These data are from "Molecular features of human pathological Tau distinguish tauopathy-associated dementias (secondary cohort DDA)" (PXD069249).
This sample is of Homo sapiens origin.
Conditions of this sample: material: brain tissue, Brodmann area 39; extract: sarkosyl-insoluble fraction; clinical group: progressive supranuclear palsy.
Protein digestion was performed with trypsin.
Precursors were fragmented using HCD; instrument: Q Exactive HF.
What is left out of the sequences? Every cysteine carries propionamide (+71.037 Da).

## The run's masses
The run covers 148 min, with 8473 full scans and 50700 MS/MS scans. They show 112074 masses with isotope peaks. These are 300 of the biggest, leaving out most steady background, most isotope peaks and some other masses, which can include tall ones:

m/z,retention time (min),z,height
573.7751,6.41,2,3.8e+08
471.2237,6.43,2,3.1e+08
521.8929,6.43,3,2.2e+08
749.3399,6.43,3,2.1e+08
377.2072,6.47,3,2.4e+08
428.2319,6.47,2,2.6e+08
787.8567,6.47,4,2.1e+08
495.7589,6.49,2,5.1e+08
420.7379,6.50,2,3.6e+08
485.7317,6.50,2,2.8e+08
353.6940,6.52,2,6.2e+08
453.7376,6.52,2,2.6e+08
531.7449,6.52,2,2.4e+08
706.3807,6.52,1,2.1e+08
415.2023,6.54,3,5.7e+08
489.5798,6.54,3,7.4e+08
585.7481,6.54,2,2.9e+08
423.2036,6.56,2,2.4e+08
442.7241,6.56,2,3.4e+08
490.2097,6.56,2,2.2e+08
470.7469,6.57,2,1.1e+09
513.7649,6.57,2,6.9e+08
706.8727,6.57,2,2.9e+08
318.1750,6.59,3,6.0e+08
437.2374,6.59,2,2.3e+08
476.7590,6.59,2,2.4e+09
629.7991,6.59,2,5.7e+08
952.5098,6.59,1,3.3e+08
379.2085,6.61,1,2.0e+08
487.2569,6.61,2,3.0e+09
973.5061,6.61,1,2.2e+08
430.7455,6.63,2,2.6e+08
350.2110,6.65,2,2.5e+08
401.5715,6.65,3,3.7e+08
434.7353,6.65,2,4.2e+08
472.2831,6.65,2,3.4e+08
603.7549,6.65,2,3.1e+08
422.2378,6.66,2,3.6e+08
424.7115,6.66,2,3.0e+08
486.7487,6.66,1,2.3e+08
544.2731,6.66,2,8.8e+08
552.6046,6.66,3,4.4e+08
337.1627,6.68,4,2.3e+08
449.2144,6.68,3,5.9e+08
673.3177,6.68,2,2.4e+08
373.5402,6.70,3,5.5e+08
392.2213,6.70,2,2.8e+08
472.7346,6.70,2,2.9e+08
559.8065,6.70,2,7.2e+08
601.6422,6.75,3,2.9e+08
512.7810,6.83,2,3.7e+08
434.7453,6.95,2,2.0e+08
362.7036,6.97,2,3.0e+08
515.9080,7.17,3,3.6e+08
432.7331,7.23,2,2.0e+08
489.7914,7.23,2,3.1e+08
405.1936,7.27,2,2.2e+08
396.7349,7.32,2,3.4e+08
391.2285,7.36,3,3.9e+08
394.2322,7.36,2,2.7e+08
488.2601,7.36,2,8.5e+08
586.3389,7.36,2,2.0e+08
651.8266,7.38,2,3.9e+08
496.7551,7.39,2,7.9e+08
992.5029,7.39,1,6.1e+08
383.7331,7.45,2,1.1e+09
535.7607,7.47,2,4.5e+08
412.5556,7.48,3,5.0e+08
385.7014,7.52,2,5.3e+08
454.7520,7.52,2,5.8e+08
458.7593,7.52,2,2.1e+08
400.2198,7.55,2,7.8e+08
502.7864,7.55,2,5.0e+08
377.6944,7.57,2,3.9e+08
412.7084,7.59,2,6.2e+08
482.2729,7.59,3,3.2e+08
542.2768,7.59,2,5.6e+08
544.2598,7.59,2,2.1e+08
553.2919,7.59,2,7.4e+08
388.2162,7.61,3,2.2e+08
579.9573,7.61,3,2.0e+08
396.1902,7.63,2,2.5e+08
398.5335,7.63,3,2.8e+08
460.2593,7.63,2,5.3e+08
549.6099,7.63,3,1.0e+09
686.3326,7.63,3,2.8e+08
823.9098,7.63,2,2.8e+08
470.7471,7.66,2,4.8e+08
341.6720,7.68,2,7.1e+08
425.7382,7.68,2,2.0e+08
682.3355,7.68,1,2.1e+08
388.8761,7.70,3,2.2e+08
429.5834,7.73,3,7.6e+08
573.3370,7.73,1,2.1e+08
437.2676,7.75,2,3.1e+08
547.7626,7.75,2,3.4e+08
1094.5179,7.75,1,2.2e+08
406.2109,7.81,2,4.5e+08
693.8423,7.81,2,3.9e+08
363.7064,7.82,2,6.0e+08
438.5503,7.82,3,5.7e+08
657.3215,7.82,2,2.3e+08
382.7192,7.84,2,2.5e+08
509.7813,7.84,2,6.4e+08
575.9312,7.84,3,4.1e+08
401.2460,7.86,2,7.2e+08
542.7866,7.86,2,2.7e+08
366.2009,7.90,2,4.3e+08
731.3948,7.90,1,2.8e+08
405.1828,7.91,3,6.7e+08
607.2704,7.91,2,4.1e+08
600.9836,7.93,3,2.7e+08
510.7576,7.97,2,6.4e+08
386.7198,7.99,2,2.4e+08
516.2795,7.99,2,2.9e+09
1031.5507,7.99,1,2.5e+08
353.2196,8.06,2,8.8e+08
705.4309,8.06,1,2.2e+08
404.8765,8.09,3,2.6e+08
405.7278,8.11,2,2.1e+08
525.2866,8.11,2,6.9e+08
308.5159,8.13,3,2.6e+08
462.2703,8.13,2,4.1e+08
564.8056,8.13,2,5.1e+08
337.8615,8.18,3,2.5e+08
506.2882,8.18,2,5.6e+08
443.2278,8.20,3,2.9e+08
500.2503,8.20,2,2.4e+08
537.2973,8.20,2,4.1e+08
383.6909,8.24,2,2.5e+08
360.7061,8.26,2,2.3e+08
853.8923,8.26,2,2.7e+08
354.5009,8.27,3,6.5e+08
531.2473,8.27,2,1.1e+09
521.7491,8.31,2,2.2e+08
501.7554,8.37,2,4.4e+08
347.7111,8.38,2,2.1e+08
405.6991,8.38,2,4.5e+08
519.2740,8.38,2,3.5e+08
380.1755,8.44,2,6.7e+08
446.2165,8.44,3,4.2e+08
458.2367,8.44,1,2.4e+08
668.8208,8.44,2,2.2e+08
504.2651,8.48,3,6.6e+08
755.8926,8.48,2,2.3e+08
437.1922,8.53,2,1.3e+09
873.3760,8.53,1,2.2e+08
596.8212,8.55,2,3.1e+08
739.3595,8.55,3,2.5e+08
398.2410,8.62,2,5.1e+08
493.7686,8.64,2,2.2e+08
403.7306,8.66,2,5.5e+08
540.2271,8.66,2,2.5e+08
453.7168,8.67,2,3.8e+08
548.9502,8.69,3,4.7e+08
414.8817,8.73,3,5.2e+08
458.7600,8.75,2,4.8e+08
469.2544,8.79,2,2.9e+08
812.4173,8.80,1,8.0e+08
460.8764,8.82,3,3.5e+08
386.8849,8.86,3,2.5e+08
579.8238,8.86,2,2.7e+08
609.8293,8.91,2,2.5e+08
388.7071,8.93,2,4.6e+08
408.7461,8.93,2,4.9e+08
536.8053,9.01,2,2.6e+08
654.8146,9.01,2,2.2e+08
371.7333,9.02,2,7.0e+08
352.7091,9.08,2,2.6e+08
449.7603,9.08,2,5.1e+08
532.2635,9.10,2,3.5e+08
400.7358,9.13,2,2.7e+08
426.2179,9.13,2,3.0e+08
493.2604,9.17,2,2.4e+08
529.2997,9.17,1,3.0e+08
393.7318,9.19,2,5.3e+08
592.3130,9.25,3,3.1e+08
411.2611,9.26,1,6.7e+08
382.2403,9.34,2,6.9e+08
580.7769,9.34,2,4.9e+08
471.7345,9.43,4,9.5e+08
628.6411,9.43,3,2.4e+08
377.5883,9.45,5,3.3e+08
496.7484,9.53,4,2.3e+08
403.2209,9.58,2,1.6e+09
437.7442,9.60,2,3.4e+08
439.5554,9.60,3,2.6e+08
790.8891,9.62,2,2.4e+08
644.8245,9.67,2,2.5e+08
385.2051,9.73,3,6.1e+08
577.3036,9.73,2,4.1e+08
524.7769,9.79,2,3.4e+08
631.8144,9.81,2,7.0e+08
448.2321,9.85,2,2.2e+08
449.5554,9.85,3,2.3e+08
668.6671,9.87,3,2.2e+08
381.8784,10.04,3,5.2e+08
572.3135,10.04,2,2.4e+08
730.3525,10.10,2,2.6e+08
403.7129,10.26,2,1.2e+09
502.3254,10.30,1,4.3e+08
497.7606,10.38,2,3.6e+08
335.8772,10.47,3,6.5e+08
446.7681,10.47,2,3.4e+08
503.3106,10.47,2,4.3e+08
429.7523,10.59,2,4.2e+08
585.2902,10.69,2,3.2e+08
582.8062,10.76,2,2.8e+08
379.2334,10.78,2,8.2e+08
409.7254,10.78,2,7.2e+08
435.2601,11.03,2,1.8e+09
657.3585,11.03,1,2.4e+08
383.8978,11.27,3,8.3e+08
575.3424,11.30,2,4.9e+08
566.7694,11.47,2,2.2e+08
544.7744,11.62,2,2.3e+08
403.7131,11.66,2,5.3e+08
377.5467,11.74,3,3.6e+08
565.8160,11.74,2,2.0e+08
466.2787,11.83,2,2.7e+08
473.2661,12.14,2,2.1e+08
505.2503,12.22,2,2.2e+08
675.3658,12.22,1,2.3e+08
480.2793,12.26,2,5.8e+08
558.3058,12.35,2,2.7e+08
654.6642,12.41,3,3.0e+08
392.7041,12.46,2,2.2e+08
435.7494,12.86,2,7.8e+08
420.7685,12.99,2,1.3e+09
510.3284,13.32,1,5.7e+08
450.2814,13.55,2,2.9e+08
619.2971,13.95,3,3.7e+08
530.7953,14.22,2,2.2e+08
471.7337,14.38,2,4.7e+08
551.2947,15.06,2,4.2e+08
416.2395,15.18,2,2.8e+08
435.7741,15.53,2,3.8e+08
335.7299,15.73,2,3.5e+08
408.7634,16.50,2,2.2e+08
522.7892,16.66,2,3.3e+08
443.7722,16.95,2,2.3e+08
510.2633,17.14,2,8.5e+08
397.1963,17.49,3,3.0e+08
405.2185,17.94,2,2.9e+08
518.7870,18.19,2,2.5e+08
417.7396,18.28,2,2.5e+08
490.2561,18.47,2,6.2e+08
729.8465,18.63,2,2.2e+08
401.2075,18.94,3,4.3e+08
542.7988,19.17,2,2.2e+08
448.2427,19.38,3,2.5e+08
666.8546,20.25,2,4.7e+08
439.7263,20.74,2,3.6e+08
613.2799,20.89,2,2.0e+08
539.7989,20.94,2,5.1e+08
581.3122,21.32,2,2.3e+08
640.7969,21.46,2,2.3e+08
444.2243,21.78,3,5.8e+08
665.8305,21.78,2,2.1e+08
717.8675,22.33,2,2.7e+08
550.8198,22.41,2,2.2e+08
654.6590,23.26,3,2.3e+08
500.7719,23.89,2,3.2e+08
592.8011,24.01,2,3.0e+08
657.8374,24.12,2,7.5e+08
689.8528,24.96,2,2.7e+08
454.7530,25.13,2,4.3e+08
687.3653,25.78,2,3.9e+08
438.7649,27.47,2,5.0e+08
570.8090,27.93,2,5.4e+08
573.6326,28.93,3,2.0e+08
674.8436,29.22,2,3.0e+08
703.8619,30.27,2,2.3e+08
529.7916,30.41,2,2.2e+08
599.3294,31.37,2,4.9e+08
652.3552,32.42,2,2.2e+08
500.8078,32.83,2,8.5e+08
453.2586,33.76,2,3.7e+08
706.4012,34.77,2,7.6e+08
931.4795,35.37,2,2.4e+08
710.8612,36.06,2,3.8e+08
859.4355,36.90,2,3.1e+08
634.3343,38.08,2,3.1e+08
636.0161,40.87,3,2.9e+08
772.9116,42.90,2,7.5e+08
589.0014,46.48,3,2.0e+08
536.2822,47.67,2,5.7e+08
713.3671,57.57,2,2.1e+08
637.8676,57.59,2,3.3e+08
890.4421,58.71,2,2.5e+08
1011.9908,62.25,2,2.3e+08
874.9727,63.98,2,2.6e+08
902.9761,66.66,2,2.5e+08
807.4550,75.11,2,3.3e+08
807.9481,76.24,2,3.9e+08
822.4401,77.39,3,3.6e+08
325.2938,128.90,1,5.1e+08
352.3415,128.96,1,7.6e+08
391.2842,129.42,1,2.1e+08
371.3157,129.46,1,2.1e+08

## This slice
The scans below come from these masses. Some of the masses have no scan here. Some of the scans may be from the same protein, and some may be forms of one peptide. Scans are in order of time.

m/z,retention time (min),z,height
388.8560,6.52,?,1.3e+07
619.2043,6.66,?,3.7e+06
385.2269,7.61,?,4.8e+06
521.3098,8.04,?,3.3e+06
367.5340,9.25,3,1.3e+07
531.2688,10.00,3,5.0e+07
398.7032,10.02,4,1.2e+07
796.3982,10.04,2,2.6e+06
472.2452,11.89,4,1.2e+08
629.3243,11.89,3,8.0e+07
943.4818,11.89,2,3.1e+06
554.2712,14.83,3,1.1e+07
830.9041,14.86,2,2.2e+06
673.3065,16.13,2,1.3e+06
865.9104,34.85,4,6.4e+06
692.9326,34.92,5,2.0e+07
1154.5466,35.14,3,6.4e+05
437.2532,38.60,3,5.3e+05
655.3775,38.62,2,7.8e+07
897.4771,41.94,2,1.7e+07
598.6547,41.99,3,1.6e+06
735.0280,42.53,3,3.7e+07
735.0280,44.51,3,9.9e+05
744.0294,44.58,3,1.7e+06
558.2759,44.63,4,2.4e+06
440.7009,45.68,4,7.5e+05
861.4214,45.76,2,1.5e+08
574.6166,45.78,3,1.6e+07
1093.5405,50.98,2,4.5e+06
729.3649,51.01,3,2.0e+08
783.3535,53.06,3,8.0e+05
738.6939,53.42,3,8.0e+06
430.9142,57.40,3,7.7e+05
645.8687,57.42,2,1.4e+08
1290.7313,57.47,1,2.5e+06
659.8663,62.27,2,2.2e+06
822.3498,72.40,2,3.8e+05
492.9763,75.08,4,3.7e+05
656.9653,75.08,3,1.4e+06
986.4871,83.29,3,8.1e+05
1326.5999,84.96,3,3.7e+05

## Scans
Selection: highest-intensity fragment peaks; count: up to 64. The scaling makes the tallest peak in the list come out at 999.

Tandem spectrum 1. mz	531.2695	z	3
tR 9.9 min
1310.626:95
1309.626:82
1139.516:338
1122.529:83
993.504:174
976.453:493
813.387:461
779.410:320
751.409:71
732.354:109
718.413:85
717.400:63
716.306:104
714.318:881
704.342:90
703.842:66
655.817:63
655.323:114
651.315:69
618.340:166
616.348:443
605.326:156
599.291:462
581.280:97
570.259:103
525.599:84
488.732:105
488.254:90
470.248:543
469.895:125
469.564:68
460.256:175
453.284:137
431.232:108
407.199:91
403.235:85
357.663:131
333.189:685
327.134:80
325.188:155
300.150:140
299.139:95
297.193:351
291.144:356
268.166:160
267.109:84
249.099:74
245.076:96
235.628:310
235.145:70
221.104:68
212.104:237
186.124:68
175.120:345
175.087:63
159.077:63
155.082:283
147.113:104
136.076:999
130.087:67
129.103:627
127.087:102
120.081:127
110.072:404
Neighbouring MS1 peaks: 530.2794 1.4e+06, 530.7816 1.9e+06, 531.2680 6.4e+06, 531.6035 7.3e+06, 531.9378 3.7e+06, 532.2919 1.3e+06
Hits:
1. KGPGLYYVDEHGTR (confidence 0.99)
Peak annotations: y1 (175.12), y3 (333.19), y4 (470.25), y4++ (235.63), y5 (599.29), y5++ (300.15), y6 (714.32), y6++ (357.66), y7 (813.39), y7++ (407.20), y8 (976.45), y8++ (488.73), y9 (1139.52), y9++ (570.26), y11 (1309.63), y12++ (703.84), y12+++ (469.56), y13++ (732.35), b2 (186.12), b5 (453.28), b6 (616.35), b7 (779.41), b9 (993.50), y5-H2O (581.28), y5-H2O++ (291.14), b8-NH3++ (431.23), b9-H2O++ (488.25), prec-NH3+++ (525.60), int(GP-CO) (127.09), int(GP) (155.08), int(GT) (159.08), int(GPG) (212.10), int(DE) (245.08), int(EH-H2O) (249.10), int(EH) (267.11), int(PGL) (268.17), int(YY-CO) (299.14), int(GPGL) (325.19), int(YY) (327.13), Imm-H (110.07), Imm-Y (136.08), y12++ 13C (704.34), y11 13C (1310.63)

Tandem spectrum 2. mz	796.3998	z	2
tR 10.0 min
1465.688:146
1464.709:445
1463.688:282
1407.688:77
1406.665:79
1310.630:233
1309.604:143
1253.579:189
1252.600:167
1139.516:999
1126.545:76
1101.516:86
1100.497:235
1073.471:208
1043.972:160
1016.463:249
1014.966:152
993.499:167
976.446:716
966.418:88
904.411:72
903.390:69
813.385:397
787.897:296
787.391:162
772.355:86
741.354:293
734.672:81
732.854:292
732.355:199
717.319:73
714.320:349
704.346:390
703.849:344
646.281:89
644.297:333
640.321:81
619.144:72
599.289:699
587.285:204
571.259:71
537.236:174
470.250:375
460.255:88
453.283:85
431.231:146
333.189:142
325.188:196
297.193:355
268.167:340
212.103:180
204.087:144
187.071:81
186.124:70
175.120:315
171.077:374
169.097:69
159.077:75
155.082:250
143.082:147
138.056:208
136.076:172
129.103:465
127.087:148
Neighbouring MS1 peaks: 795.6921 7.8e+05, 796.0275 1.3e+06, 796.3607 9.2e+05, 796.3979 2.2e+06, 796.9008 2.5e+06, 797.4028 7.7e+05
The same neutral mass as scan 1, in a different charge state and at about the same time. The peaks in common include scan 1's y5, y6, y7, y8, y9, y11, y12++ and y13++.
Hits:
1. KGPGLYYVDEHGTR (confidence 0.99)
Peak annotations: y1 (175.12), y3 (333.19), y4 (470.25), y5 (599.29), y6 (714.32), y7 (813.39), y8 (976.45), y9 (1139.52), y10 (1252.60), y11 (1309.60), y12 (1406.67), y12++ (703.85), y13 (1463.69), y13++ (732.36), b2 (186.12), b5 (453.28), b9 (993.50), b2-NH3 (169.10), b8-NH3++ (431.23), prec-H2O++ (787.39), prec-NH3++ (787.90), int(GP-CO) (127.09), int(GP) (155.08), int(GT) (159.08), int(GPG) (212.10), int(PGL) (268.17), int(GPGL) (325.19), Imm-Y (136.08), y12++ 13C (704.35), y13++ 13C (732.85)

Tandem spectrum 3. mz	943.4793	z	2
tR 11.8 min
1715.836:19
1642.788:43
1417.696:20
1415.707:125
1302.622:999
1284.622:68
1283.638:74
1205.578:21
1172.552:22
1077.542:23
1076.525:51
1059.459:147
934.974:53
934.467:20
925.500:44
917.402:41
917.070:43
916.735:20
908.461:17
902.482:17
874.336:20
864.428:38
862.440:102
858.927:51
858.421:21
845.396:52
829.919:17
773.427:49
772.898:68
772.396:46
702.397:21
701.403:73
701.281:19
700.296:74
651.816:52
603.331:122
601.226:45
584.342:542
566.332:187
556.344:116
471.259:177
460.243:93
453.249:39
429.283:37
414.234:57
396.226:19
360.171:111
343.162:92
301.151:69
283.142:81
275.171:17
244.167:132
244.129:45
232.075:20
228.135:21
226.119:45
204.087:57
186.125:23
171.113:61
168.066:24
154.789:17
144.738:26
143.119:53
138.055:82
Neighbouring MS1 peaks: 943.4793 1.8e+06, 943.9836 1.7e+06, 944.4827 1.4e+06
Hits:
1. AVGDKLPECEAVCGKPK (confidence 0.99)
Peak annotations: y2 (244.17), y4 (429.28), y5 (603.33), y6 (702.40), y7 (773.43), y8 (902.48), y9 (1076.53), y10 (1205.58), y11 (1302.62), y11++ (651.82), y12 (1415.71), y13++ (772.40), y14++ (829.92), y15 (1715.84), y15++ (858.42), b2 (171.11), b3 (228.14), b4 (343.16), b5 (471.26), b6 (584.34), b12 (1283.64), b15 (1642.79), y11-H2O (1284.62), b5-H2O (453.25), b6-H2O (566.33), a2 (143.12), a6 (556.34), prec-H2O++ (934.47), prec-NH3++ (934.97), int(GK) (186.13), int(CG) (232.08), int(DK) (244.13), int(GDK) (301.15), int(CGK) (360.17), int(GDKL) (414.23), int(PECEAV) (700.30), y13++ 13C (772.90)

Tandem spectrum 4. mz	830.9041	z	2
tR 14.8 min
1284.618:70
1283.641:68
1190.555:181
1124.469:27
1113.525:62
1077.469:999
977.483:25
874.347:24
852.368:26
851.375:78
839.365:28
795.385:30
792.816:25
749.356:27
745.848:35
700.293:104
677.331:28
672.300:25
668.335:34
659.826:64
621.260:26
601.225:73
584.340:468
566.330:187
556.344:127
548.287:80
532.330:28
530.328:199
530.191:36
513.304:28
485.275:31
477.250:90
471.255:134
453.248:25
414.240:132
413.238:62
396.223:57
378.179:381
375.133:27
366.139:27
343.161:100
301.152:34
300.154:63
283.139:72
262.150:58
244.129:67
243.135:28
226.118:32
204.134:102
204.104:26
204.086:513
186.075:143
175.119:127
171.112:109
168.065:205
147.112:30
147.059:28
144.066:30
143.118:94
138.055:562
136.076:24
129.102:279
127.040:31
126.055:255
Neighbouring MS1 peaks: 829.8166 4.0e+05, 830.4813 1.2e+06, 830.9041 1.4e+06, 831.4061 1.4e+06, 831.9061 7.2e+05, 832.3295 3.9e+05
Relative to scan 3, this peptide measures about 225.15 Da lighter. The peaks in common include scan 3's b2, b4, b5, b6 and b12. Shifted by that mass: that scan's y4 to 204.13 (y2 here), y5 to 378.18 (y3 here), y6 to 477.25 (y4 here), y7 to 548.29 (y5 here), y8 to 677.33 (y6 here).
Hits:
1. AVGDKLPECEAVCGK (confidence 0.99)
Peak annotations: y1 (147.11), y2 (204.13), y3 (378.18), y4 (477.25), y5 (548.29), y6 (677.33), y7 (851.38), y9 (1077.47), y10 (1190.56), y11++ (659.83), y13++ (745.85), y14++ (795.39), b2 (171.11), b4 (343.16), b5 (471.26), b6 (584.34), b10 (1113.53), b12 (1283.64), y1-H2O (129.10), b5-H2O (453.25), b6-H2O (566.33), a2 (143.12), a6 (556.34), int(DK) (244.13), int(EAV) (300.15), int(GDK) (301.15), int(CEA) (375.13), int(PECE) (530.19), int(PECEA) (601.23), int(PECEAV) (700.29)

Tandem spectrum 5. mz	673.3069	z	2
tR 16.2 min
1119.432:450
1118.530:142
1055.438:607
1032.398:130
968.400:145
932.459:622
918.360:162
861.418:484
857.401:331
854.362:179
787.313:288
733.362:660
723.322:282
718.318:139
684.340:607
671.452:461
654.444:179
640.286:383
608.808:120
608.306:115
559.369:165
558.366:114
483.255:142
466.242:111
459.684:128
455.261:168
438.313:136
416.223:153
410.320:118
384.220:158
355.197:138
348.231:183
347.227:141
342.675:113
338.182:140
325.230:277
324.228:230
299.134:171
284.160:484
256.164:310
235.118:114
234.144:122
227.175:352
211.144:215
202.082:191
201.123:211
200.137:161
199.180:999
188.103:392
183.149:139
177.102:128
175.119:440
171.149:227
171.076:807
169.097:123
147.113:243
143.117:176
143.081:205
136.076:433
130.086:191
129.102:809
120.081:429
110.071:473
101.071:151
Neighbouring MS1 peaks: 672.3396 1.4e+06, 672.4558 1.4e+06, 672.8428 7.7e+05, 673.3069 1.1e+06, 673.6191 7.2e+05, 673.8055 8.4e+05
Hits:
1. LLSNMM[Oxidation]CQYR (confidence 0.90)
2. LLSNM[Oxidation]MCQYR (confidence 0.05)
Too few site-determining ions to place the modification firmly.
Peak annotations for the leading candidate: y1 (175.12), y2 (338.18), y3 (466.24), y4 (640.29), y5 (787.31), y6 (918.36), y6++ (459.68), y7 (1032.40), y8 (1119.43), b2 (227.18), y5-CH4SO (723.32), y6-CH4SO (854.36), y7-CH4SO (968.40), y8-CH4SO (1055.44), a2 (199.18), Imm-Q (101.07), Imm-Y (136.08)

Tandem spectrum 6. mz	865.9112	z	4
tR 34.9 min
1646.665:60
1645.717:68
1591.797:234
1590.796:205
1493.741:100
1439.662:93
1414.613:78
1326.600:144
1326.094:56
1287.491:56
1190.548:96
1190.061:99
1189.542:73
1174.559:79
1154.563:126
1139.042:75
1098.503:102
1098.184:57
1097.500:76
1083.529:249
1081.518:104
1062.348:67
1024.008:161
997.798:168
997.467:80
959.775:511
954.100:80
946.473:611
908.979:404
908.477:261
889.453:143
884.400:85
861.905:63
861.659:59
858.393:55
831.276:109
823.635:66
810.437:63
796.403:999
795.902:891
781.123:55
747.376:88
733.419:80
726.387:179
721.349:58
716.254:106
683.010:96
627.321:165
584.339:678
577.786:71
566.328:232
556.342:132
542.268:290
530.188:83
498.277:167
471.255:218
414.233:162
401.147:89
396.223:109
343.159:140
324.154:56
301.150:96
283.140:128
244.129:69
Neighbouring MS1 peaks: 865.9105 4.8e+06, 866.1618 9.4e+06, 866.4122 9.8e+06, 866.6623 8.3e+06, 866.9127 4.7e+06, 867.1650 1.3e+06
Hits:
1. AVGDKLPECEADDGCPKPPEIAHGYVEHSVR (confidence 0.99)
Peak annotations: y4 (498.28), y5 (627.32), y6 (726.39), y7 (889.45), y8 (946.47), y9 (1083.53), y9++ (542.27), y10 (1154.56), y10++ (577.79), y13 (1493.74), y13++ (747.38), y14 (1590.80), y14++ (795.90), y16++ (908.48), y18++ (1024.01), y18+++ (683.01), y19++ (1081.52), y19+++ (721.35), y20++ (1139.04), y21++ (1174.56), y23++ (1326.09), y23+++ (884.40), y25+++ (959.78), y26+++ (997.47), b4 (343.16), b5 (471.26), b6 (584.34), b8 (810.44), b13 (1414.61), b20++ (1097.50), b22++ (1189.54), b6-H2O (566.33), a6 (556.34), prec-NH3++++ (861.66), int(DK) (244.13), int(GDK) (301.15), int(PPE) (324.15), int(PEC) (401.15), int(GDKL) (414.23), int(PECE) (530.19), int(PECEAD) (716.25), y14++ 13C (796.40), prec-NH3++++ 13C (861.91), y16++ 13C (908.98), y26+++ 13C (997.80), y23++ 13C (1326.60), y14 13C (1591.80)

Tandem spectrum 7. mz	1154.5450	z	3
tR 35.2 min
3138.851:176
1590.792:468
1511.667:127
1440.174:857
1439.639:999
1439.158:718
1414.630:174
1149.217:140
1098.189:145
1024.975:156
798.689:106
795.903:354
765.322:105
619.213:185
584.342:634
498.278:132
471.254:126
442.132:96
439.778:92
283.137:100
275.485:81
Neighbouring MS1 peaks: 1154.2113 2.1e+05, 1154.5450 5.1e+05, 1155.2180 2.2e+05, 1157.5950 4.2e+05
Hits:
1. AVGDKLPECEADDGCPKPPEIAHGYVEHSVR with an M+1 precursor (confidence 0.60)
Peak annotations: y4 (498.28), y14 (1590.79), y14++ (795.90), y25++ (1439.16), b5 (471.25), b6 (584.34), b13 (1414.63)

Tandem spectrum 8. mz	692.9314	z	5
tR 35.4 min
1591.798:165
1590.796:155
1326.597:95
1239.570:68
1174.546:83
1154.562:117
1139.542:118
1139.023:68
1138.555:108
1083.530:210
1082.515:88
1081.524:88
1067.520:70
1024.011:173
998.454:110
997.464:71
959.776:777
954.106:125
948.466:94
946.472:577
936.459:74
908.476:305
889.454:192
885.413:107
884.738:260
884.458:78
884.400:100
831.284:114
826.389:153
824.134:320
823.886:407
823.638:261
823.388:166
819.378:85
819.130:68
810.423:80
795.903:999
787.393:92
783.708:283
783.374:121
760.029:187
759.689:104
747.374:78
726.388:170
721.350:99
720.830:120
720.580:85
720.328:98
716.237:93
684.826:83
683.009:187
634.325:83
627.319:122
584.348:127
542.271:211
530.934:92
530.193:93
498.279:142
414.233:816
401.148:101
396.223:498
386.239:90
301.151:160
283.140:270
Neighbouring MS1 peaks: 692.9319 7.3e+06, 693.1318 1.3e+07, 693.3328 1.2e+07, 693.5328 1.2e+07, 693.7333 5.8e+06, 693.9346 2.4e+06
The same neutral mass as scan 6, in a different charge state and at about the same time. Recurring here: that scan's y18+++, y19++, y19+++, y20++, y21++, y23+++, y25+++ and y26+++.
Hits:
1. AVGDKLPECEADDGCPKPPEIAHGYVEHSVR (confidence 0.99)
Peak annotations: y4 (498.28), y5 (627.32), y6 (726.39), y7 (889.45), y8 (946.47), y9 (1083.53), y9++ (542.27), y10 (1154.56), y11++ (634.33), y13++ (747.37), y14 (1590.80), y14++ (795.90), y14+++ (530.93), y16++ (908.48), y18++ (1024.01), y18+++ (683.01), y19++ (1081.52), y19+++ (721.35), y20++ (1139.02), y20+++ (759.69), y21++ (1174.55), y21+++ (783.37), y22+++ (826.39), y23+++ (884.40), y25+++ (959.78), y26+++ (997.46), b6 (584.35), b8 (810.42), y14-NH3++ (787.39), int(GDK) (301.15), int(PEC) (401.15), int(GDKL) (414.23), int(PECE) (530.19), y20+++ 13C (760.03), y21+++ 13C (783.71), y23+++ 13C (884.74), y14 13C (1591.80)

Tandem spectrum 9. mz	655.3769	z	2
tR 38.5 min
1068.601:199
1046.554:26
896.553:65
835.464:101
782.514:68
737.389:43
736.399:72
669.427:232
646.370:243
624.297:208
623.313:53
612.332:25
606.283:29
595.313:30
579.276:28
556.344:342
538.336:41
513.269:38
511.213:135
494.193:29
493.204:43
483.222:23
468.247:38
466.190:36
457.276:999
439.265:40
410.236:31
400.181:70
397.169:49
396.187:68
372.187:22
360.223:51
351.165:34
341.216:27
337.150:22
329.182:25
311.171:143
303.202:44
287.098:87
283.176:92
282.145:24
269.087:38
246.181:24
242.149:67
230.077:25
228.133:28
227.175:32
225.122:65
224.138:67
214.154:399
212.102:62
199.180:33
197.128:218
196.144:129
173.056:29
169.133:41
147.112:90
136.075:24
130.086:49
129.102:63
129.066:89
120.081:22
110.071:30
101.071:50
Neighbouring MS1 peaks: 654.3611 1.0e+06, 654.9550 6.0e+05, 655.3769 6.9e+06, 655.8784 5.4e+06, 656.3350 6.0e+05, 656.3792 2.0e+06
Hits:
1. QIGDNLIVPGGVK (confidence 0.99)
Peak annotations: y1 (147.11), y2 (246.18), y3 (303.20), y4 (360.22), y5 (457.28), y6 (556.34), y7 (669.43), y8 (782.51), y9 (896.55), y11 (1068.60), b2 (242.15), y1-H2O (129.10), y1-NH3 (130.09), b2-H2O (224.14), b2-NH3 (225.12), b3-NH3 (282.15), b4-H2O (396.19), b4-NH3 (397.17), b5-NH3 (511.21), b6-H2O (623.31), b6-NH3 (624.30), b7-H2O (736.40), b8-H2O (835.46), b11-H2O (1046.55), a1 (101.07), a2 (214.15), prec-H2O++ (646.37), int(VP-CO) (169.13), int(GD) (173.06), int(VP) (197.13), int(LI-CO) (199.18), int(PGG) (212.10), int(LI) (227.18), int(NL) (228.13), int(DN) (230.08), int(GDN) (287.10), int(VPGG) (311.17), int(NLI) (341.22), int(IGDN) (400.18)

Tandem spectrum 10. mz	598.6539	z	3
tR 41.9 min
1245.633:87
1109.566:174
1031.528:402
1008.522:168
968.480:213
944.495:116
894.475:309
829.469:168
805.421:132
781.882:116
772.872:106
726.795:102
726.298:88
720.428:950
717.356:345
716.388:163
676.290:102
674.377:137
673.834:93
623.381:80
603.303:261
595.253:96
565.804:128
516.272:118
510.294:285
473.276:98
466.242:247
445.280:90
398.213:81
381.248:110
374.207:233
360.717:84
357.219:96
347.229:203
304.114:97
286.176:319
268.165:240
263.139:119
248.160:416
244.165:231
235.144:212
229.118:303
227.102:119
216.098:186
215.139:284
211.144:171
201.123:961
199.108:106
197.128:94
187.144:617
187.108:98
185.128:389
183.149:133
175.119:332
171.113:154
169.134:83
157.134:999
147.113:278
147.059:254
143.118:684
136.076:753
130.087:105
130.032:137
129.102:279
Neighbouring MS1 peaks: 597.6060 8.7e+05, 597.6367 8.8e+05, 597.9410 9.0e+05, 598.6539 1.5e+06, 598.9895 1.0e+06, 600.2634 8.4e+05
Hits:
1. AITIASQTNCPLYVTK (confidence 0.99)
Peak annotations: y1 (147.11), y2 (248.16), y3 (347.23), y4 (510.29), y5 (623.38), y6 (720.43), y6++ (360.72), y7 (894.48), y8 (1008.52), y9 (1109.57), y14++ (805.42), b2 (185.13), b3 (286.18), y1-H2O (129.10), y1-NH3 (130.09), b3-H2O (268.17), b4-H2O (381.25), a2 (157.13), int(PLY) (374.21), int(PLYV) (473.28), Imm-Y (136.08)

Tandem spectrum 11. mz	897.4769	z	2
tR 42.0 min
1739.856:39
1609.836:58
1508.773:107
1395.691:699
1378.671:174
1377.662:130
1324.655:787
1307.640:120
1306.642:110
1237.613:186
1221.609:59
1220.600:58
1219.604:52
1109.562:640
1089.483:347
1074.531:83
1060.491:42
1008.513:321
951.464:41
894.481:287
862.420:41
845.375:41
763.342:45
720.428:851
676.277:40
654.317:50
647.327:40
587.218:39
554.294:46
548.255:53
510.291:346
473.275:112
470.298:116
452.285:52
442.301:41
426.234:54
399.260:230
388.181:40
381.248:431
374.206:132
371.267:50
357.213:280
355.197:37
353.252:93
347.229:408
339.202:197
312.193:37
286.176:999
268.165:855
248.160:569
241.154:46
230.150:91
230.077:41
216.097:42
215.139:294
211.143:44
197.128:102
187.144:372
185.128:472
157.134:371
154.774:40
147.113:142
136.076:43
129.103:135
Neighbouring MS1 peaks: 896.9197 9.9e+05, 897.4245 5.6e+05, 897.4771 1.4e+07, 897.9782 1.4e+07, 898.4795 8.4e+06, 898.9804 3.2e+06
The same neutral mass as scan 10, at another charge and at about the same time. The peaks in common include scan 10's y1, y2, y3, y4, y6, y7, y8 and y9.
Hits:
1. AITIASQTNCPLYVTK (confidence 0.99)
Peak annotations: y1 (147.11), y2 (248.16), y3 (347.23), y4 (510.29), y6 (720.43), y7 (894.48), y8 (1008.51), y9 (1109.56), y10 (1237.61), y11 (1324.66), y12 (1395.69), y13 (1508.77), y14 (1609.84), b2 (185.13), b3 (286.18), b4 (399.26), b5 (470.30), b10 (1074.53), y1-H2O (129.10), y2-H2O (230.15), y10-H2O (1219.60), y10-NH3 (1220.60), y11-H2O (1306.64), y11-NH3 (1307.64), y11-NH3++ (654.32), y12-NH3 (1378.67), b3-H2O (268.17), b4-H2O (381.25), b5-H2O (452.29), a2 (157.13), a4 (371.27), a5 (442.30), int(IT-CO) (187.14), int(IT-H2O) (197.13), int(PL) (211.14), int(IT) (215.14), int(SQ) (216.10), int(PLY) (374.21), int(ASQT) (388.18), int(PLYV) (473.28), int(CPLY) (548.26), Imm-Y (136.08), y10-NH3 13C (1221.61)

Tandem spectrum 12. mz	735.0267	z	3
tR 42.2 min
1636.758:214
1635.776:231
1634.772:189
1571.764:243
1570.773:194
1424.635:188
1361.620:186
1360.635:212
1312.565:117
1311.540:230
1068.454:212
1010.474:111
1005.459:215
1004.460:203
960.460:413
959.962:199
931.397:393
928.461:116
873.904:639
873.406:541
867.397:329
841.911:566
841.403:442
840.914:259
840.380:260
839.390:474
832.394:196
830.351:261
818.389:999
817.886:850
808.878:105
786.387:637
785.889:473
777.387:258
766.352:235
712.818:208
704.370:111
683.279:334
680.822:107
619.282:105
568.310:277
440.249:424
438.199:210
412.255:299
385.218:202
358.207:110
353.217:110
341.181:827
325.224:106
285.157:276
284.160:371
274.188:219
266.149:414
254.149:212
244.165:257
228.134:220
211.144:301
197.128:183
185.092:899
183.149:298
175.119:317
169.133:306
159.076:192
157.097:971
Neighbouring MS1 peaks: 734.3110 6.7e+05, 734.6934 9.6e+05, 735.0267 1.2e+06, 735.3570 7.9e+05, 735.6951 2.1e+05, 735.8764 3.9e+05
Hits:
1. SPVGVQPILNEHTFCAGM[Oxidation]SK with an M+1 precursor (confidence 0.90)
Peak annotations: y4 (438.20), y6 (683.28), y7 (830.35), y8 (931.40), y9 (1068.45), y11 (1311.54), y12 (1424.64), y12++ (712.82), y14 (1634.77), y14++ (817.89), y17++ (959.96), b2 (185.09), b3 (284.16), b4 (341.18), b5 (440.25), b6 (568.31), y6-CH4SO (619.28), y7-CH4SO (766.35), y8-CH4SO (867.40), y9-CH4SO (1004.46), y12-CH4SO (1360.64), y12-CH4SO++ (680.82), y14-CH4SO (1570.77), y14-CH4SO++ (785.89), y14-H2O++ (808.88), y15-NH3++ (873.41), b3-H2O (266.15), a2 (157.10), a5 (412.26), int(PVG) (254.15), int(GVQ) (285.16), int(PVGV) (353.22), int(PILNEH) (704.37), y14-CH4SO++ 13C (786.39), y14++ 13C (818.39), y15-NH3++ 13C (873.90), y17++ 13C (960.46), y9-CH4SO 13C (1005.46), y14-CH4SO 13C (1571.76), y14 13C (1635.78)

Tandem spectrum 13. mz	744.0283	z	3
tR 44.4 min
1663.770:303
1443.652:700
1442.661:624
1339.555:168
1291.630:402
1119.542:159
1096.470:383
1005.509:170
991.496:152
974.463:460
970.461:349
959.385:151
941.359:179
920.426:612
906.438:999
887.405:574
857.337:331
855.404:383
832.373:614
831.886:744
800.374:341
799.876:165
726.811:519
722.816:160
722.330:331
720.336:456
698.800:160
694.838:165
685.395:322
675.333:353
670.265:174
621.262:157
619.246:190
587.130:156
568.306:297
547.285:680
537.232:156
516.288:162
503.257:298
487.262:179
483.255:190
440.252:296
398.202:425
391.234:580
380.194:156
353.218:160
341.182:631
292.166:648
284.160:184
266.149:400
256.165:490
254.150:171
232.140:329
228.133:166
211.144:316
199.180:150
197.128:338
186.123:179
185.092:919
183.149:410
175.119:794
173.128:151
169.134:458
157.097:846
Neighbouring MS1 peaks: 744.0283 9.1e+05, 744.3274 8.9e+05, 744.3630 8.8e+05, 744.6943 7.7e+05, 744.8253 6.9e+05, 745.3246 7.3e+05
Hits:
1. SPVGVQPILNEHTFCAGM[Oxidation]S[Formyl]K (confidence 0.85)
Peak annotations: y5 (537.23), y8 (959.39), y9 (1096.47), y11 (1339.56), y11++ (670.27), y12++ (726.81), y14++ (831.89), b2 (185.09), b3 (284.16), b4 (341.18), b5 (440.25), b6 (568.31), y15-NH3++ (887.41), b3-H2O (266.15), a2 (157.10), a3 (256.17), int(PVG) (254.15), int(PVGV) (353.22)

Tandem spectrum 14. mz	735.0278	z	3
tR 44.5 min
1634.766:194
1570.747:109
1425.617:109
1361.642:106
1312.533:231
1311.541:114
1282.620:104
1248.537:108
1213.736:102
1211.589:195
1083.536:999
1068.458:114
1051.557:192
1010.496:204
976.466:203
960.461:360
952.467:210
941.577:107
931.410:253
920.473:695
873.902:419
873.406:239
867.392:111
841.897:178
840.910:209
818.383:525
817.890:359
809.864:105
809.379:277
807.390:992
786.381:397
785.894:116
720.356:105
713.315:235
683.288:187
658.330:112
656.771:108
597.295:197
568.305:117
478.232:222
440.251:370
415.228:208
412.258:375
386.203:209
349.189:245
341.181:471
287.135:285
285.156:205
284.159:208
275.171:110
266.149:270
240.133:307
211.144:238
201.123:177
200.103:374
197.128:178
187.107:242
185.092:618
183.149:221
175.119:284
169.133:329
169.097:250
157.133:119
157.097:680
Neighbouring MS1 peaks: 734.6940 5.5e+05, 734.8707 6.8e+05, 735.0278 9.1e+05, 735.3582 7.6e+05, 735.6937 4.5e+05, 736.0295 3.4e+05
Compared with scan 13, the neutral mass is about 27.00 Da lighter. The peaks in common include that scan's b2, b3, b4, b5 and b6. Shifted by that mass, divided by the ion's charge: that scan's y11 to 1312.53, y11++ to 656.77, y12++ to 713.32, y14++ to 818.38.
Hits:
1. SPVGVQPILN[Deamidated]EHTFCAGM[Oxidation]SK (confidence 0.90)
Peak annotations: y6 (683.29), y8 (931.41), y9 (1068.46), y11 (1312.53), y11++ (656.77), y12 (1425.62), y12++ (713.32), y14++ (818.38), y17++ (960.46), b2 (185.09), b3 (284.16), b4 (341.18), b5 (440.25), b6 (568.31), y11-CH4SO (1248.54), y14-CH4SO++ (786.38), y14-H2O++ (809.38), y14-NH3++ (809.86), y15-H2O++ (873.41), y15-NH3++ (873.90), b3-H2O (266.15), b18-H2O++ (976.47), a2 (157.10), a5 (412.26), int(GVQ) (285.16)

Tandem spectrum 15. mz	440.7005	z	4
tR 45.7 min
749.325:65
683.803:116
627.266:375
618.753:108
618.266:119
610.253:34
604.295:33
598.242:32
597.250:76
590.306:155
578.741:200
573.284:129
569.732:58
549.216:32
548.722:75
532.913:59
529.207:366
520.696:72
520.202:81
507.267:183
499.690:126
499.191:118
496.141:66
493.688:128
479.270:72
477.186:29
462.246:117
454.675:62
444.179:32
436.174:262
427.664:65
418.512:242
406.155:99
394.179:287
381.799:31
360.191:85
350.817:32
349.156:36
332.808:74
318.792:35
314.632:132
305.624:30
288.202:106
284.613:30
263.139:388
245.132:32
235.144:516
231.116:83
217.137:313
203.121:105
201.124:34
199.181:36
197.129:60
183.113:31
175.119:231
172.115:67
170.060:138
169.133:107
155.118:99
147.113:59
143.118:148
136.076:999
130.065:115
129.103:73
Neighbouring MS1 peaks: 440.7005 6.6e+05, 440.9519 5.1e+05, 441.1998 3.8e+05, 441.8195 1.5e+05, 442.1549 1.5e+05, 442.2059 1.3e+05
Hits:
1. YVMLPVADQDQCIR and a calcium ion in place of two protons (+37.947 Da), position not fixed by the fragments (confidence 0.90)
Peak annotations: y1 (175.12), y2 (288.20), y3 (462.25), y4 (590.31), y6++ (436.17), y7++ (493.69), y8++ (529.21), y9++ (578.74), y10++ (627.27), y11++ (683.80), y12++ (749.33), b2 (263.14), b3 (394.18), b4 (507.27), y4-NH3 (573.28), y6-NH3++ (427.66), y8-H2O++ (520.20), y8-NH3++ (520.70), y9-H2O++ (569.73), y10-H2O++ (618.27), y10-NH3++ (618.75), b2-H2O (245.13), a2 (235.14), a4 (479.27), int(PV-CO) (169.13), int(PV) (197.13), int(VM-CO) (203.12), int(VM) (231.12), Imm-Y (136.08)

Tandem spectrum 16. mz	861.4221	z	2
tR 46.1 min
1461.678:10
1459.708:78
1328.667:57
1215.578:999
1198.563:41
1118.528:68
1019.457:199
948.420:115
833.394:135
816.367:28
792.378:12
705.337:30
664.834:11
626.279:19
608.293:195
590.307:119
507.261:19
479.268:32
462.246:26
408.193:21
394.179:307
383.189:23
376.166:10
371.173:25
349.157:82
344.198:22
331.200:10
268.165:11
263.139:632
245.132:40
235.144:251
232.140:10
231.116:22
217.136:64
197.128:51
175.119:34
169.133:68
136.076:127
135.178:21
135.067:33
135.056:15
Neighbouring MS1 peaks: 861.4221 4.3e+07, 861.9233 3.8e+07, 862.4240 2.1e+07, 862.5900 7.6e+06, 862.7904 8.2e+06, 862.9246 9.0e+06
Against scan 15, the neutral mass is about 37.94 Da lighter. Recurring here: scan 15's b2, b3, b4, y1, y3 and y4. Shifted by that mass, divided by the ion's charge: scan 15's y10++ to 608.29, y11++ to 664.83.
Hits:
1. YVMLPVADQDQCIR (confidence 0.99)
Peak annotations: y1 (175.12), y3 (462.25), y4 (590.31), y5 (705.34), y6 (833.39), y7 (948.42), y8 (1019.46), y9 (1118.53), y10 (1215.58), y10++ (608.29), y11 (1328.67), y11++ (664.83), y12 (1459.71), b2 (263.14), b3 (394.18), b4 (507.26), y6-NH3 (816.37), b2-H2O (245.13), b3-H2O (376.17), a2 (235.14), a4 (479.27), int(PV-CO) (169.13), int(PV) (197.13), int(VM) (231.12), int(PVA) (268.17), int(VML) (344.20), int(PVADQD) (626.28), Imm-Y (136.08)

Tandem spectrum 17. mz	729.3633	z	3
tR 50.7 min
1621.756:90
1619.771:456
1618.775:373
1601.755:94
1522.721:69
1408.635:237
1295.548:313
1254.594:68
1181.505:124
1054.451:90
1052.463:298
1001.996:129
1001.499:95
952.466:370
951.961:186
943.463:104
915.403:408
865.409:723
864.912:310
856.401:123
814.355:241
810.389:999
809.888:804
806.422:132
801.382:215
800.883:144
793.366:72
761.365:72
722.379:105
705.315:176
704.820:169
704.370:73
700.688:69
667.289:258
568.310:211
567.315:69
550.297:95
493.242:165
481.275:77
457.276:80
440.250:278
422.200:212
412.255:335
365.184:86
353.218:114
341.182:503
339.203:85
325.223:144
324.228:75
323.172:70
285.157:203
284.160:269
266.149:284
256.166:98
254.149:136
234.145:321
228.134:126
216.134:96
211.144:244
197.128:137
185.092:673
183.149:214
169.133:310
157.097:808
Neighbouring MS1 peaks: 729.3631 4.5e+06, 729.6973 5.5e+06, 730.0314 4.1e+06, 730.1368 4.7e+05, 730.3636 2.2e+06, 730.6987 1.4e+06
Relative to scan 14, the neutral mass is about 16.99 Da lighter. Recurring here: that scan's b2, b3, b4, b5 and b6. Shifted by that mass, divided by the ion's charge: scan 14's y11 to 1295.55, y12 to 1408.64, y12++ to 704.82, y14++ to 809.89, y17++ to 951.96.
Hits:
1. SPVGVQPILNEHTFCAGMSK (confidence 0.99)
Peak annotations: y2 (234.15), y3 (365.18), y5 (493.24), y6 (667.29), y7 (814.36), y8 (915.40), y9 (1052.46), y10 (1181.51), y11 (1295.55), y12 (1408.64), y12++ (704.82), y13++ (761.37), y14 (1618.78), y14++ (809.89), y17++ (951.96), y18++ (1001.50), b2 (185.09), b3 (284.16), b4 (341.18), b5 (440.25), b6 (568.31), y2-H2O (216.13), y14-NH3 (1601.76), y14-H2O++ (800.88), y14-NH3++ (801.38), y15-H2O++ (864.91), y15-NH3++ (865.41), b3-H2O (266.15), b4-H2O (323.17), b6-H2O (550.30), a2 (157.10), a3 (256.17), a5 (412.26), int(PV-CO) (169.13), int(PI-CO) (183.15), int(PV) (197.13), int(PI) (211.14), int(VQ) (228.13), int(PVG) (254.15), int(GVQ) (285.16), int(PIL) (324.23), int(QPI) (339.20), int(PVGV) (353.22), int(PVGVQ) (481.28), int(PILNE) (567.32), int(PILNEH) (704.37), y12++ 13C (705.32), y14++ 13C (810.39), y17++ 13C (952.47), y18++ 13C (1002.00), y14 13C (1619.77)

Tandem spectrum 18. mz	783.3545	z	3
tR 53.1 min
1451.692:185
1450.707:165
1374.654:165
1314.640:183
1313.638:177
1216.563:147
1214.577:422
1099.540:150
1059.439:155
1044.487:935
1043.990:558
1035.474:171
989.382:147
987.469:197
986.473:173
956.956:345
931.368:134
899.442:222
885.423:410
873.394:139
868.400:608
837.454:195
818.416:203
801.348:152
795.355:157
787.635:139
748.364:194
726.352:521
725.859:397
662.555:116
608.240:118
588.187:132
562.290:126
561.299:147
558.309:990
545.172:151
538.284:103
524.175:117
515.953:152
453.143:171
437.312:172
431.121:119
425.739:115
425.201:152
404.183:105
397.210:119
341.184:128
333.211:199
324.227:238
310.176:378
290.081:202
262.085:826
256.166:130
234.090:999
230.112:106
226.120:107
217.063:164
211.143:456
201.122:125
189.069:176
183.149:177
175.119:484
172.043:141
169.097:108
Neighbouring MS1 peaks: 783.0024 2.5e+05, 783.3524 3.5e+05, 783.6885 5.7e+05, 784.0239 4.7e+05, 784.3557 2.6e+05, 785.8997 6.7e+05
Hits:
1. SCCDYALHVDITHWNDSVK (confidence 0.99)
Peak annotations: y3 (333.21), y5 (562.29), y6 (748.36), y7 (885.42), y8 (986.47), y9 (1099.54), y10 (1214.58), y11 (1313.64), y12 (1450.71), y12++ (725.86), y15++ (899.44), y16++ (956.96), y17++ (1043.99), b2 (262.09), y7-NH3 (868.40), y17-NH3++ (1035.47), a2 (234.09), int(CDY) (453.14), y8 13C (987.47), y17++ 13C (1044.49), y11 13C (1314.64)

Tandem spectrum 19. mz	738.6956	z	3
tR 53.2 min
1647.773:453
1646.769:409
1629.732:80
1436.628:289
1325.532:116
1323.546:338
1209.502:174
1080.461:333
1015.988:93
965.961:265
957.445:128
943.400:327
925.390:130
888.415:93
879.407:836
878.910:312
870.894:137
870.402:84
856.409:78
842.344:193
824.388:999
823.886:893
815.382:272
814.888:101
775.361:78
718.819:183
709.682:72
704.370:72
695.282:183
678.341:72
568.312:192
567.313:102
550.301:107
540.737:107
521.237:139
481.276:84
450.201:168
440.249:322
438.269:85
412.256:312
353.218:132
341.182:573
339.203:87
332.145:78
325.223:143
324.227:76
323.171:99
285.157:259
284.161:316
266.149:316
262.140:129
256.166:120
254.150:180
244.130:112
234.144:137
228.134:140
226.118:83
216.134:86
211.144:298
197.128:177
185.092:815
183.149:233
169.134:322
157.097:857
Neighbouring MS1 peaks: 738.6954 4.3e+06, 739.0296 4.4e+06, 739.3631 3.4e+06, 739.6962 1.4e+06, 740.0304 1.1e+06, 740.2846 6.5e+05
Compared with scan 13, this peptide measures about 16.00 Da lighter. Shared peaks include that scan's b2, b3, b4, b5 and b6. Shifted by that mass, divided by the ion's charge: that scan's y5 to 521.24, y8 to 943.40, y9 to 1080.46, y11 to 1323.55, y12++ to 718.82.
Hits:
1. SPVGVQPILNEHTFCAGMS[Formyl]K (confidence 0.85)
Peak annotations: y2 (262.14), y4 (450.20), y5 (521.24), y6 (695.28), y8 (943.40), y9 (1080.46), y9++ (540.74), y10 (1209.50), y11 (1323.55), y12 (1436.63), y12++ (718.82), y13++ (775.36), y14 (1646.77), y14++ (823.89), y17++ (965.96), y19+++ (709.68), b2 (185.09), b3 (284.16), b4 (341.18), b5 (440.25), b6 (568.31), y2-H2O (244.13), y8-H2O (925.39), y14-NH3 (1629.73), y14-H2O++ (814.89), y15-H2O++ (878.91), y15-NH3++ (879.41), y17-NH3++ (957.45), b3-H2O (266.15), b4-H2O (323.17), b6-H2O (550.30), a2 (157.10), a3 (256.17), a5 (412.26), int(PV-CO) (169.13), int(PI-CO) (183.15), int(PV) (197.13), int(PI) (211.14), int(QP) (226.12), int(VQ) (228.13), int(PVG) (254.15), int(GVQ) (285.16), int(PIL) (324.23), int(QPI) (339.20), int(PVGV) (353.22), int(VQPI) (438.27), int(PVGVQ) (481.28), int(PILNE) (567.31), int(PILNEH) (704.37), y14++ 13C (824.39), y14 13C (1647.77)

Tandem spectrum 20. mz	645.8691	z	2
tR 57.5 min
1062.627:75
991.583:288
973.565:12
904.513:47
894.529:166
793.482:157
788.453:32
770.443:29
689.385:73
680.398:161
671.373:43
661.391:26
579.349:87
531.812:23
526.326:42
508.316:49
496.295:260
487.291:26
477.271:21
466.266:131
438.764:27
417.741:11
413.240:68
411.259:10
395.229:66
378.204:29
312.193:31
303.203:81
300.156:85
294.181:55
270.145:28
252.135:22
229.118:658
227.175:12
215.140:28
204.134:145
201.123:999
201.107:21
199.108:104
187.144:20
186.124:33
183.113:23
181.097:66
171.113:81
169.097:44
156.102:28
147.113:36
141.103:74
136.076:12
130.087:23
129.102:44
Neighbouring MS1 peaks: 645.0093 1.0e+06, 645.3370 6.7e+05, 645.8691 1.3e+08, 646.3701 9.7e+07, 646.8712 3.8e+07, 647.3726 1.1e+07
Hits:
1. DIAPTLTLYVGK (confidence 0.99)
Peak annotations: y1 (147.11), y2 (204.13), y3 (303.20), y4 (466.27), y5 (579.35), y6 (680.40), y7 (793.48), y8 (894.53), y9 (991.58), y9++ (496.30), y10 (1062.63), y10++ (531.81), b2 (229.12), b3 (300.16), y1-H2O (129.10), y1-NH3 (130.09), y2-H2O (186.12), y8-H2O++ (438.76), y9-H2O (973.57), y9-H2O++ (487.29), a2 (201.12), int(AP-CO) (141.10), int(AP) (169.10), int(PT-CO) (171.11), int(PT-H2O) (181.10), int(TL-CO) (187.14), int(PT) (199.11), int(TL) (215.14), int(APT-H2O) (252.14), int(APT) (270.15), int(PTL-H2O) (294.18), int(PTL) (312.19), int(TLY) (378.20), int(PTLT) (413.24), int(TLYV) (477.27), int(PTLTL) (526.33), int(PTLTLY) (689.39), Imm-Y (136.08)

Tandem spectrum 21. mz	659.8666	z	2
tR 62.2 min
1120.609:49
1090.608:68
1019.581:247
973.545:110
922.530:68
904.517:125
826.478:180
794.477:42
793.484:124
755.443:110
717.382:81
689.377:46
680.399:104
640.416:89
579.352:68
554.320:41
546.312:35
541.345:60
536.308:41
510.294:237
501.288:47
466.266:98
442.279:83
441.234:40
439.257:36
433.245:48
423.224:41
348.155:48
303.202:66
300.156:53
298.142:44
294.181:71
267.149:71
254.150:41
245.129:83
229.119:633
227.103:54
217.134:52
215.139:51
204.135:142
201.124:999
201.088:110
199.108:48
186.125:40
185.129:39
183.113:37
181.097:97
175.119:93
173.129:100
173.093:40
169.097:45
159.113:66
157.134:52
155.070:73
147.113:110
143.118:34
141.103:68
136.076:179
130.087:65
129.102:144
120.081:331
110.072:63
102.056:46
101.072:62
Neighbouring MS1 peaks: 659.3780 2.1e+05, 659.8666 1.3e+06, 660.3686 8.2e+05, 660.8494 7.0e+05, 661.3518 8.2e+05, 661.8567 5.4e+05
Compared with scan 20, this peptide measures about 27.99 Da heavier. The peaks in common include that scan's b3, y1, y2, y3, y4, y5, y6 and y7. Moved by the same mass, divided by the ion's charge: that scan's y8 to 922.53, y9 to 1019.58, y9++ to 510.29, y10 to 1090.61.
Hits:
1. DIAPT[Formyl]LTLYVGK (confidence 0.90)
Peak annotations: y1 (147.11), y2 (204.14), y3 (303.20), y4 (466.27), y5 (579.35), y6 (680.40), y7 (793.48), y8 (922.53), y9 (1019.58), y9++ (510.29), y10 (1090.61), b2 (229.12), b3 (300.16), y1-H2O (129.10), y1-NH3 (130.09), y2-H2O (186.13), y8-H2O (904.52), y9-H2O++ (501.29), a2 (201.12), int(AP-CO) (141.10), int(IA-CO) (157.13), int(AP) (169.10), int(IA) (185.13), int(PT[Formyl]-CO) (199.11), int(LT) (215.14), int(PT[Formyl]) (227.10), int(APT[Formyl]) (298.14), int(LYVG) (433.25), int(PT[Formyl]LT) (441.23), int(PT[Formyl]LTL) (554.32), int(PT[Formyl]LTLY) (717.38), Imm-Y (136.08)

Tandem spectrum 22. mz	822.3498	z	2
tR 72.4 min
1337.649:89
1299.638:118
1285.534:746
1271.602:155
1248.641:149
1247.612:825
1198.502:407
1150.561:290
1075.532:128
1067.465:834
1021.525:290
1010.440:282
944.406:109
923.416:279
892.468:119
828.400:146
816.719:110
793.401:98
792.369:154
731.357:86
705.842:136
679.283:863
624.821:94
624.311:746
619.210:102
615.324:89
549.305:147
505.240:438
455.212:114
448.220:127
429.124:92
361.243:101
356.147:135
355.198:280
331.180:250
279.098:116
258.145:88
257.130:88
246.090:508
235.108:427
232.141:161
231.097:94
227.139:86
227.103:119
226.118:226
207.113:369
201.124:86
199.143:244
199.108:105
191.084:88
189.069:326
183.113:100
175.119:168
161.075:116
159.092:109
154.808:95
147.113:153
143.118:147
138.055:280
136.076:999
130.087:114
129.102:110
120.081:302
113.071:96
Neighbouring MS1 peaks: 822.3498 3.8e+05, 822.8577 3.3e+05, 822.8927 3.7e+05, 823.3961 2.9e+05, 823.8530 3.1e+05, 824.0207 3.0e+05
Hits:
1. GMGLSMGSMICGWDK (confidence 0.90)
Peak annotations: y1 (147.11), y3 (448.22), y4 (505.24), y5 (679.28), y6 (792.37), y7 (923.42), y8 (1010.44), y9 (1067.47), y10 (1198.50), y11 (1285.53), b2 (189.07), b3 (246.09), y1-H2O (129.10), y1-NH3 (130.09), a2 (161.08), int(GLS) (258.15), Imm-W (159.09)

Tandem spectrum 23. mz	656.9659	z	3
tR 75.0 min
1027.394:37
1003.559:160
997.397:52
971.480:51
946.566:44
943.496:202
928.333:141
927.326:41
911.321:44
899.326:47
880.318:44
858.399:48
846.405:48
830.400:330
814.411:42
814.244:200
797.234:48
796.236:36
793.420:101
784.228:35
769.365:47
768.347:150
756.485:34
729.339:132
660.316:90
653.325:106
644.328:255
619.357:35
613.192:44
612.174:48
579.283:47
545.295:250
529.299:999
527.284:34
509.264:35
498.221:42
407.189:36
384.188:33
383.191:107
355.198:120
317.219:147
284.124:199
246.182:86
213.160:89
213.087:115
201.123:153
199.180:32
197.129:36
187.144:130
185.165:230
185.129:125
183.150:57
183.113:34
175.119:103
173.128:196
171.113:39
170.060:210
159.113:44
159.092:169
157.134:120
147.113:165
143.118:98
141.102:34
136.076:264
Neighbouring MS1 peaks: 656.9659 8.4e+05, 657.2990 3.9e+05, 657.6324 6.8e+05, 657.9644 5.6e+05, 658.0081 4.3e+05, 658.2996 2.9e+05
Hits:
1. ISVGSDSDLVIWDPDAVK plus an iron(III) ion in place of three protons (+52.911 Da), site not determined (confidence 0.90)
Peak annotations: y1 (147.11), y2 (246.18), y3 (317.22), y3++ (159.11), y5 (529.30), y6 (644.33), y7 (830.40), y8 (943.50), b2 (201.12), b8 (814.24), b9 (927.33), y7-NH3++ (407.19), b2-H2O (183.11), b8-H2O (796.24), a2 (173.13), int(AV-CO) (143.12), int(AV) (171.11), int(LV-CO) (185.17), int(DP) (213.09), int(LV) (213.16), int(PDA) (284.12), int(PDAV) (383.19), Imm-W (159.09)

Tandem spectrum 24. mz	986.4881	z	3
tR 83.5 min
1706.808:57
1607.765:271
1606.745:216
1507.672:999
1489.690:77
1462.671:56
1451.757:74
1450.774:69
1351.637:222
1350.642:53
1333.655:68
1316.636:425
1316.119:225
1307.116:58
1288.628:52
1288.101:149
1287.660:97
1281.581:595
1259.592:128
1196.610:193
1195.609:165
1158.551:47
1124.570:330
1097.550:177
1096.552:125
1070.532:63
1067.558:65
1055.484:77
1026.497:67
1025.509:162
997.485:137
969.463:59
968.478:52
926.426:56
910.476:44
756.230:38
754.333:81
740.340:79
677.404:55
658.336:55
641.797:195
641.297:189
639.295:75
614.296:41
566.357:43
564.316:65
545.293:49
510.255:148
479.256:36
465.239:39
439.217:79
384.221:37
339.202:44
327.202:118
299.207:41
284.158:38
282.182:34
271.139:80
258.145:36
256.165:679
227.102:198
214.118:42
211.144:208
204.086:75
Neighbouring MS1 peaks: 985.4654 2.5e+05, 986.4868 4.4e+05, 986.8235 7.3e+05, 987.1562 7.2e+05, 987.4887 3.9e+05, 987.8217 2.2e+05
Hits:
1. AALAGGTTMIIDHVVPEPES[Formyl]SLTEAYEK (confidence 0.20)
2. AALAGGTTMIIDHVVPEPESS[Formyl]LTEAYEK (confidence 0.20)
Too few site-determining ions to place the modification firmly.
Peak annotations for the leading candidate: y3 (439.22), y4 (510.26), y5 (639.30), y6 (740.34), y9 (1055.48), y11 (1281.58), y11++ (641.30), y13 (1507.67), y13++ (754.33), y14 (1606.75), y24++ (1316.12), y25++ (1351.64), b3 (256.17), b4 (327.20), b5 (384.22), b15 (1450.77), y2-H2O (258.15), y24-H2O++ (1307.12), b12-H2O (1097.55), a4 (299.21), int(PE) (227.10), int(IIDH) (479.26), y11++ 13C (641.80)

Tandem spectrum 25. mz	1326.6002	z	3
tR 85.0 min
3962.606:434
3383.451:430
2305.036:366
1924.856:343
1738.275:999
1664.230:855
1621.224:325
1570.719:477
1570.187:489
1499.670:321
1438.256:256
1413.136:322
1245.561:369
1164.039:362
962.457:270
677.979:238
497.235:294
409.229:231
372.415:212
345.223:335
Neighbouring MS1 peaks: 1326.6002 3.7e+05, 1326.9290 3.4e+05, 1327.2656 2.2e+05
Hits:
1. LSGNMFSTGSGNTYAYGVMDSGYRPN[Deamidated]LSPEEAYDLGR (confidence 0.25)
Peak annotations: y3 (345.22), y21++ (1164.04), y22++ (1245.56), y25++ (1413.14), y29++ (1570.72), y30++ (1621.22), y32++ (1738.28)

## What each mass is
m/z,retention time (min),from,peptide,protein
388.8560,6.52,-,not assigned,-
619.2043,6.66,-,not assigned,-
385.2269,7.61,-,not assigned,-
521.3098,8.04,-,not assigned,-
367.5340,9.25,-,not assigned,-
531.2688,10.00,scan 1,KGPGLYYVDEHGTR,PSMB8
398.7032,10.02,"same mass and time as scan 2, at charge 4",KGPGLYYVDEHGTR,PSMB8
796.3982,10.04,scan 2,KGPGLYYVDEHGTR,PSMB8
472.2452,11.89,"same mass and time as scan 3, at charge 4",AVGDKLPECEAVCGKPK,HP (or a close relative)
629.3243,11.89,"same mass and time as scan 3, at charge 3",AVGDKLPECEAVCGKPK,HP (or a close relative)
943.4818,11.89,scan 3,AVGDKLPECEAVCGKPK,HP (or a close relative)
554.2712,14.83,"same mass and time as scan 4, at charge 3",AVGDKLPECEAVCGK,HP (or a close relative)
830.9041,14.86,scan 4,AVGDKLPECEAVCGK,HP (or a close relative)
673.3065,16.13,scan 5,LLSNMM[Oxidation]CQYR (site uncertain),PSMB8
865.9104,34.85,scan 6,AVGDKLPECEADDGCPKPPEIAHGYVEHSVR,HP
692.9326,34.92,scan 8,AVGDKLPECEADDGCPKPPEIAHGYVEHSVR,HP
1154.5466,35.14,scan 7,AVGDKLPECEADDGCPKPPEIAHGYVEHSVR with an M+1 precursor (uncertain),"HP, if the peptide is right"
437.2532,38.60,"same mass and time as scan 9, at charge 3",QIGDNLIVPGGVK,DPYSL3
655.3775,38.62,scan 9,QIGDNLIVPGGVK,DPYSL3
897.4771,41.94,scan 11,AITIASQTNCPLYVTK,DPYSL3
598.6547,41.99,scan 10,AITIASQTNCPLYVTK,DPYSL3
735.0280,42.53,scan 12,SPVGVQPILNEHTFCAGM[Oxidation]SK with an M+1 precursor,HP
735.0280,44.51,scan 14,SPVGVQPILN[Deamidated]EHTFCAGM[Oxidation]SK,HP
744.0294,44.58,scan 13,SPVGVQPILNEHTFCAGM[Oxidation]S[Formyl]K,HP
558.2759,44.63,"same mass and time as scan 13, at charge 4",SPVGVQPILNEHTFCAGM[Oxidation]S[Formyl]K,HP
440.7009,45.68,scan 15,"YVMLPVADQDQCIR and a calcium ion in place of two protons (+37.947 Da), position not fixed by the fragments",HP
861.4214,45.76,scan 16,YVMLPVADQDQCIR,HP
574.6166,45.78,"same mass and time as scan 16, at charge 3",YVMLPVADQDQCIR,HP
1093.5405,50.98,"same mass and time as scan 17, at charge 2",SPVGVQPILNEHTFCAGMSK,HP
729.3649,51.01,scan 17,SPVGVQPILNEHTFCAGMSK,HP
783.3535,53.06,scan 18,SCCDYALHVDITHWNDSVK,DPYSL3
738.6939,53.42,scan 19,SPVGVQPILNEHTFCAGMS[Formyl]K,HP
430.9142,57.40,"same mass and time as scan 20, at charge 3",DIAPTLTLYVGK,HP (or a close relative)
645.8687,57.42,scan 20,DIAPTLTLYVGK,HP (or a close relative)
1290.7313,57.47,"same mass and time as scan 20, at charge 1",DIAPTLTLYVGK,HP (or a close relative)
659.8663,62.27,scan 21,DIAPT[Formyl]LTLYVGK,HP (or a close relative)
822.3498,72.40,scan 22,GMGLSMGSMICGWDK,PSMB8
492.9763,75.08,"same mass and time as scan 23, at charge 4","ISVGSDSDLVIWDPDAVK, carrying an iron(III) ion in place of three protons (+52.911 Da) at an undetermined site",DPYSL3
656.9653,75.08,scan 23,"ISVGSDSDLVIWDPDAVK, carrying an iron(III) ion in place of three protons (+52.911 Da) at an undetermined site",DPYSL3
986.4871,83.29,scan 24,AALAGGTTMIIDHVVPEPES[Formyl]SLTEAYEK (only a guess),"DPYSL3, if the peptide is right"
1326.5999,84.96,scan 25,LSGNMFSTGSGNTYAYGVMDSGYRPN[Deamidated]LSPEEAYDLGR (only a guess),"PSMB8, if the peptide is right"

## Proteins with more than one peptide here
- Scans 1, 2, 5 and 22: 3 peptides of Proteasome subunit beta type-8 (PSMB8, P28062). These scans cover residues 154-192 of its 276 residues. Scan 25 may belong here too.
- Scans 3, 4, 6, 8, 12, 13, 14, 15, 16, 17, 19, 20 and 21: 6 peptides of Haptoglobin (HP, P00738). These scans cover residues 78-108, 137-153, 216-227, 298-311 and 326-345 of its 406 residues. 3 of the peptides could also come from a close relative. Scan 7 may belong here too.
- Scans 9, 10, 11, 18 and 23: 4 peptides of Dihydropyrimidinase-related protein 3 (DPYSL3, Q14195). These scans cover residues 44-56, 131-149, 239-254 and 401-418 of its 570 residues. Scan 24 may belong here too.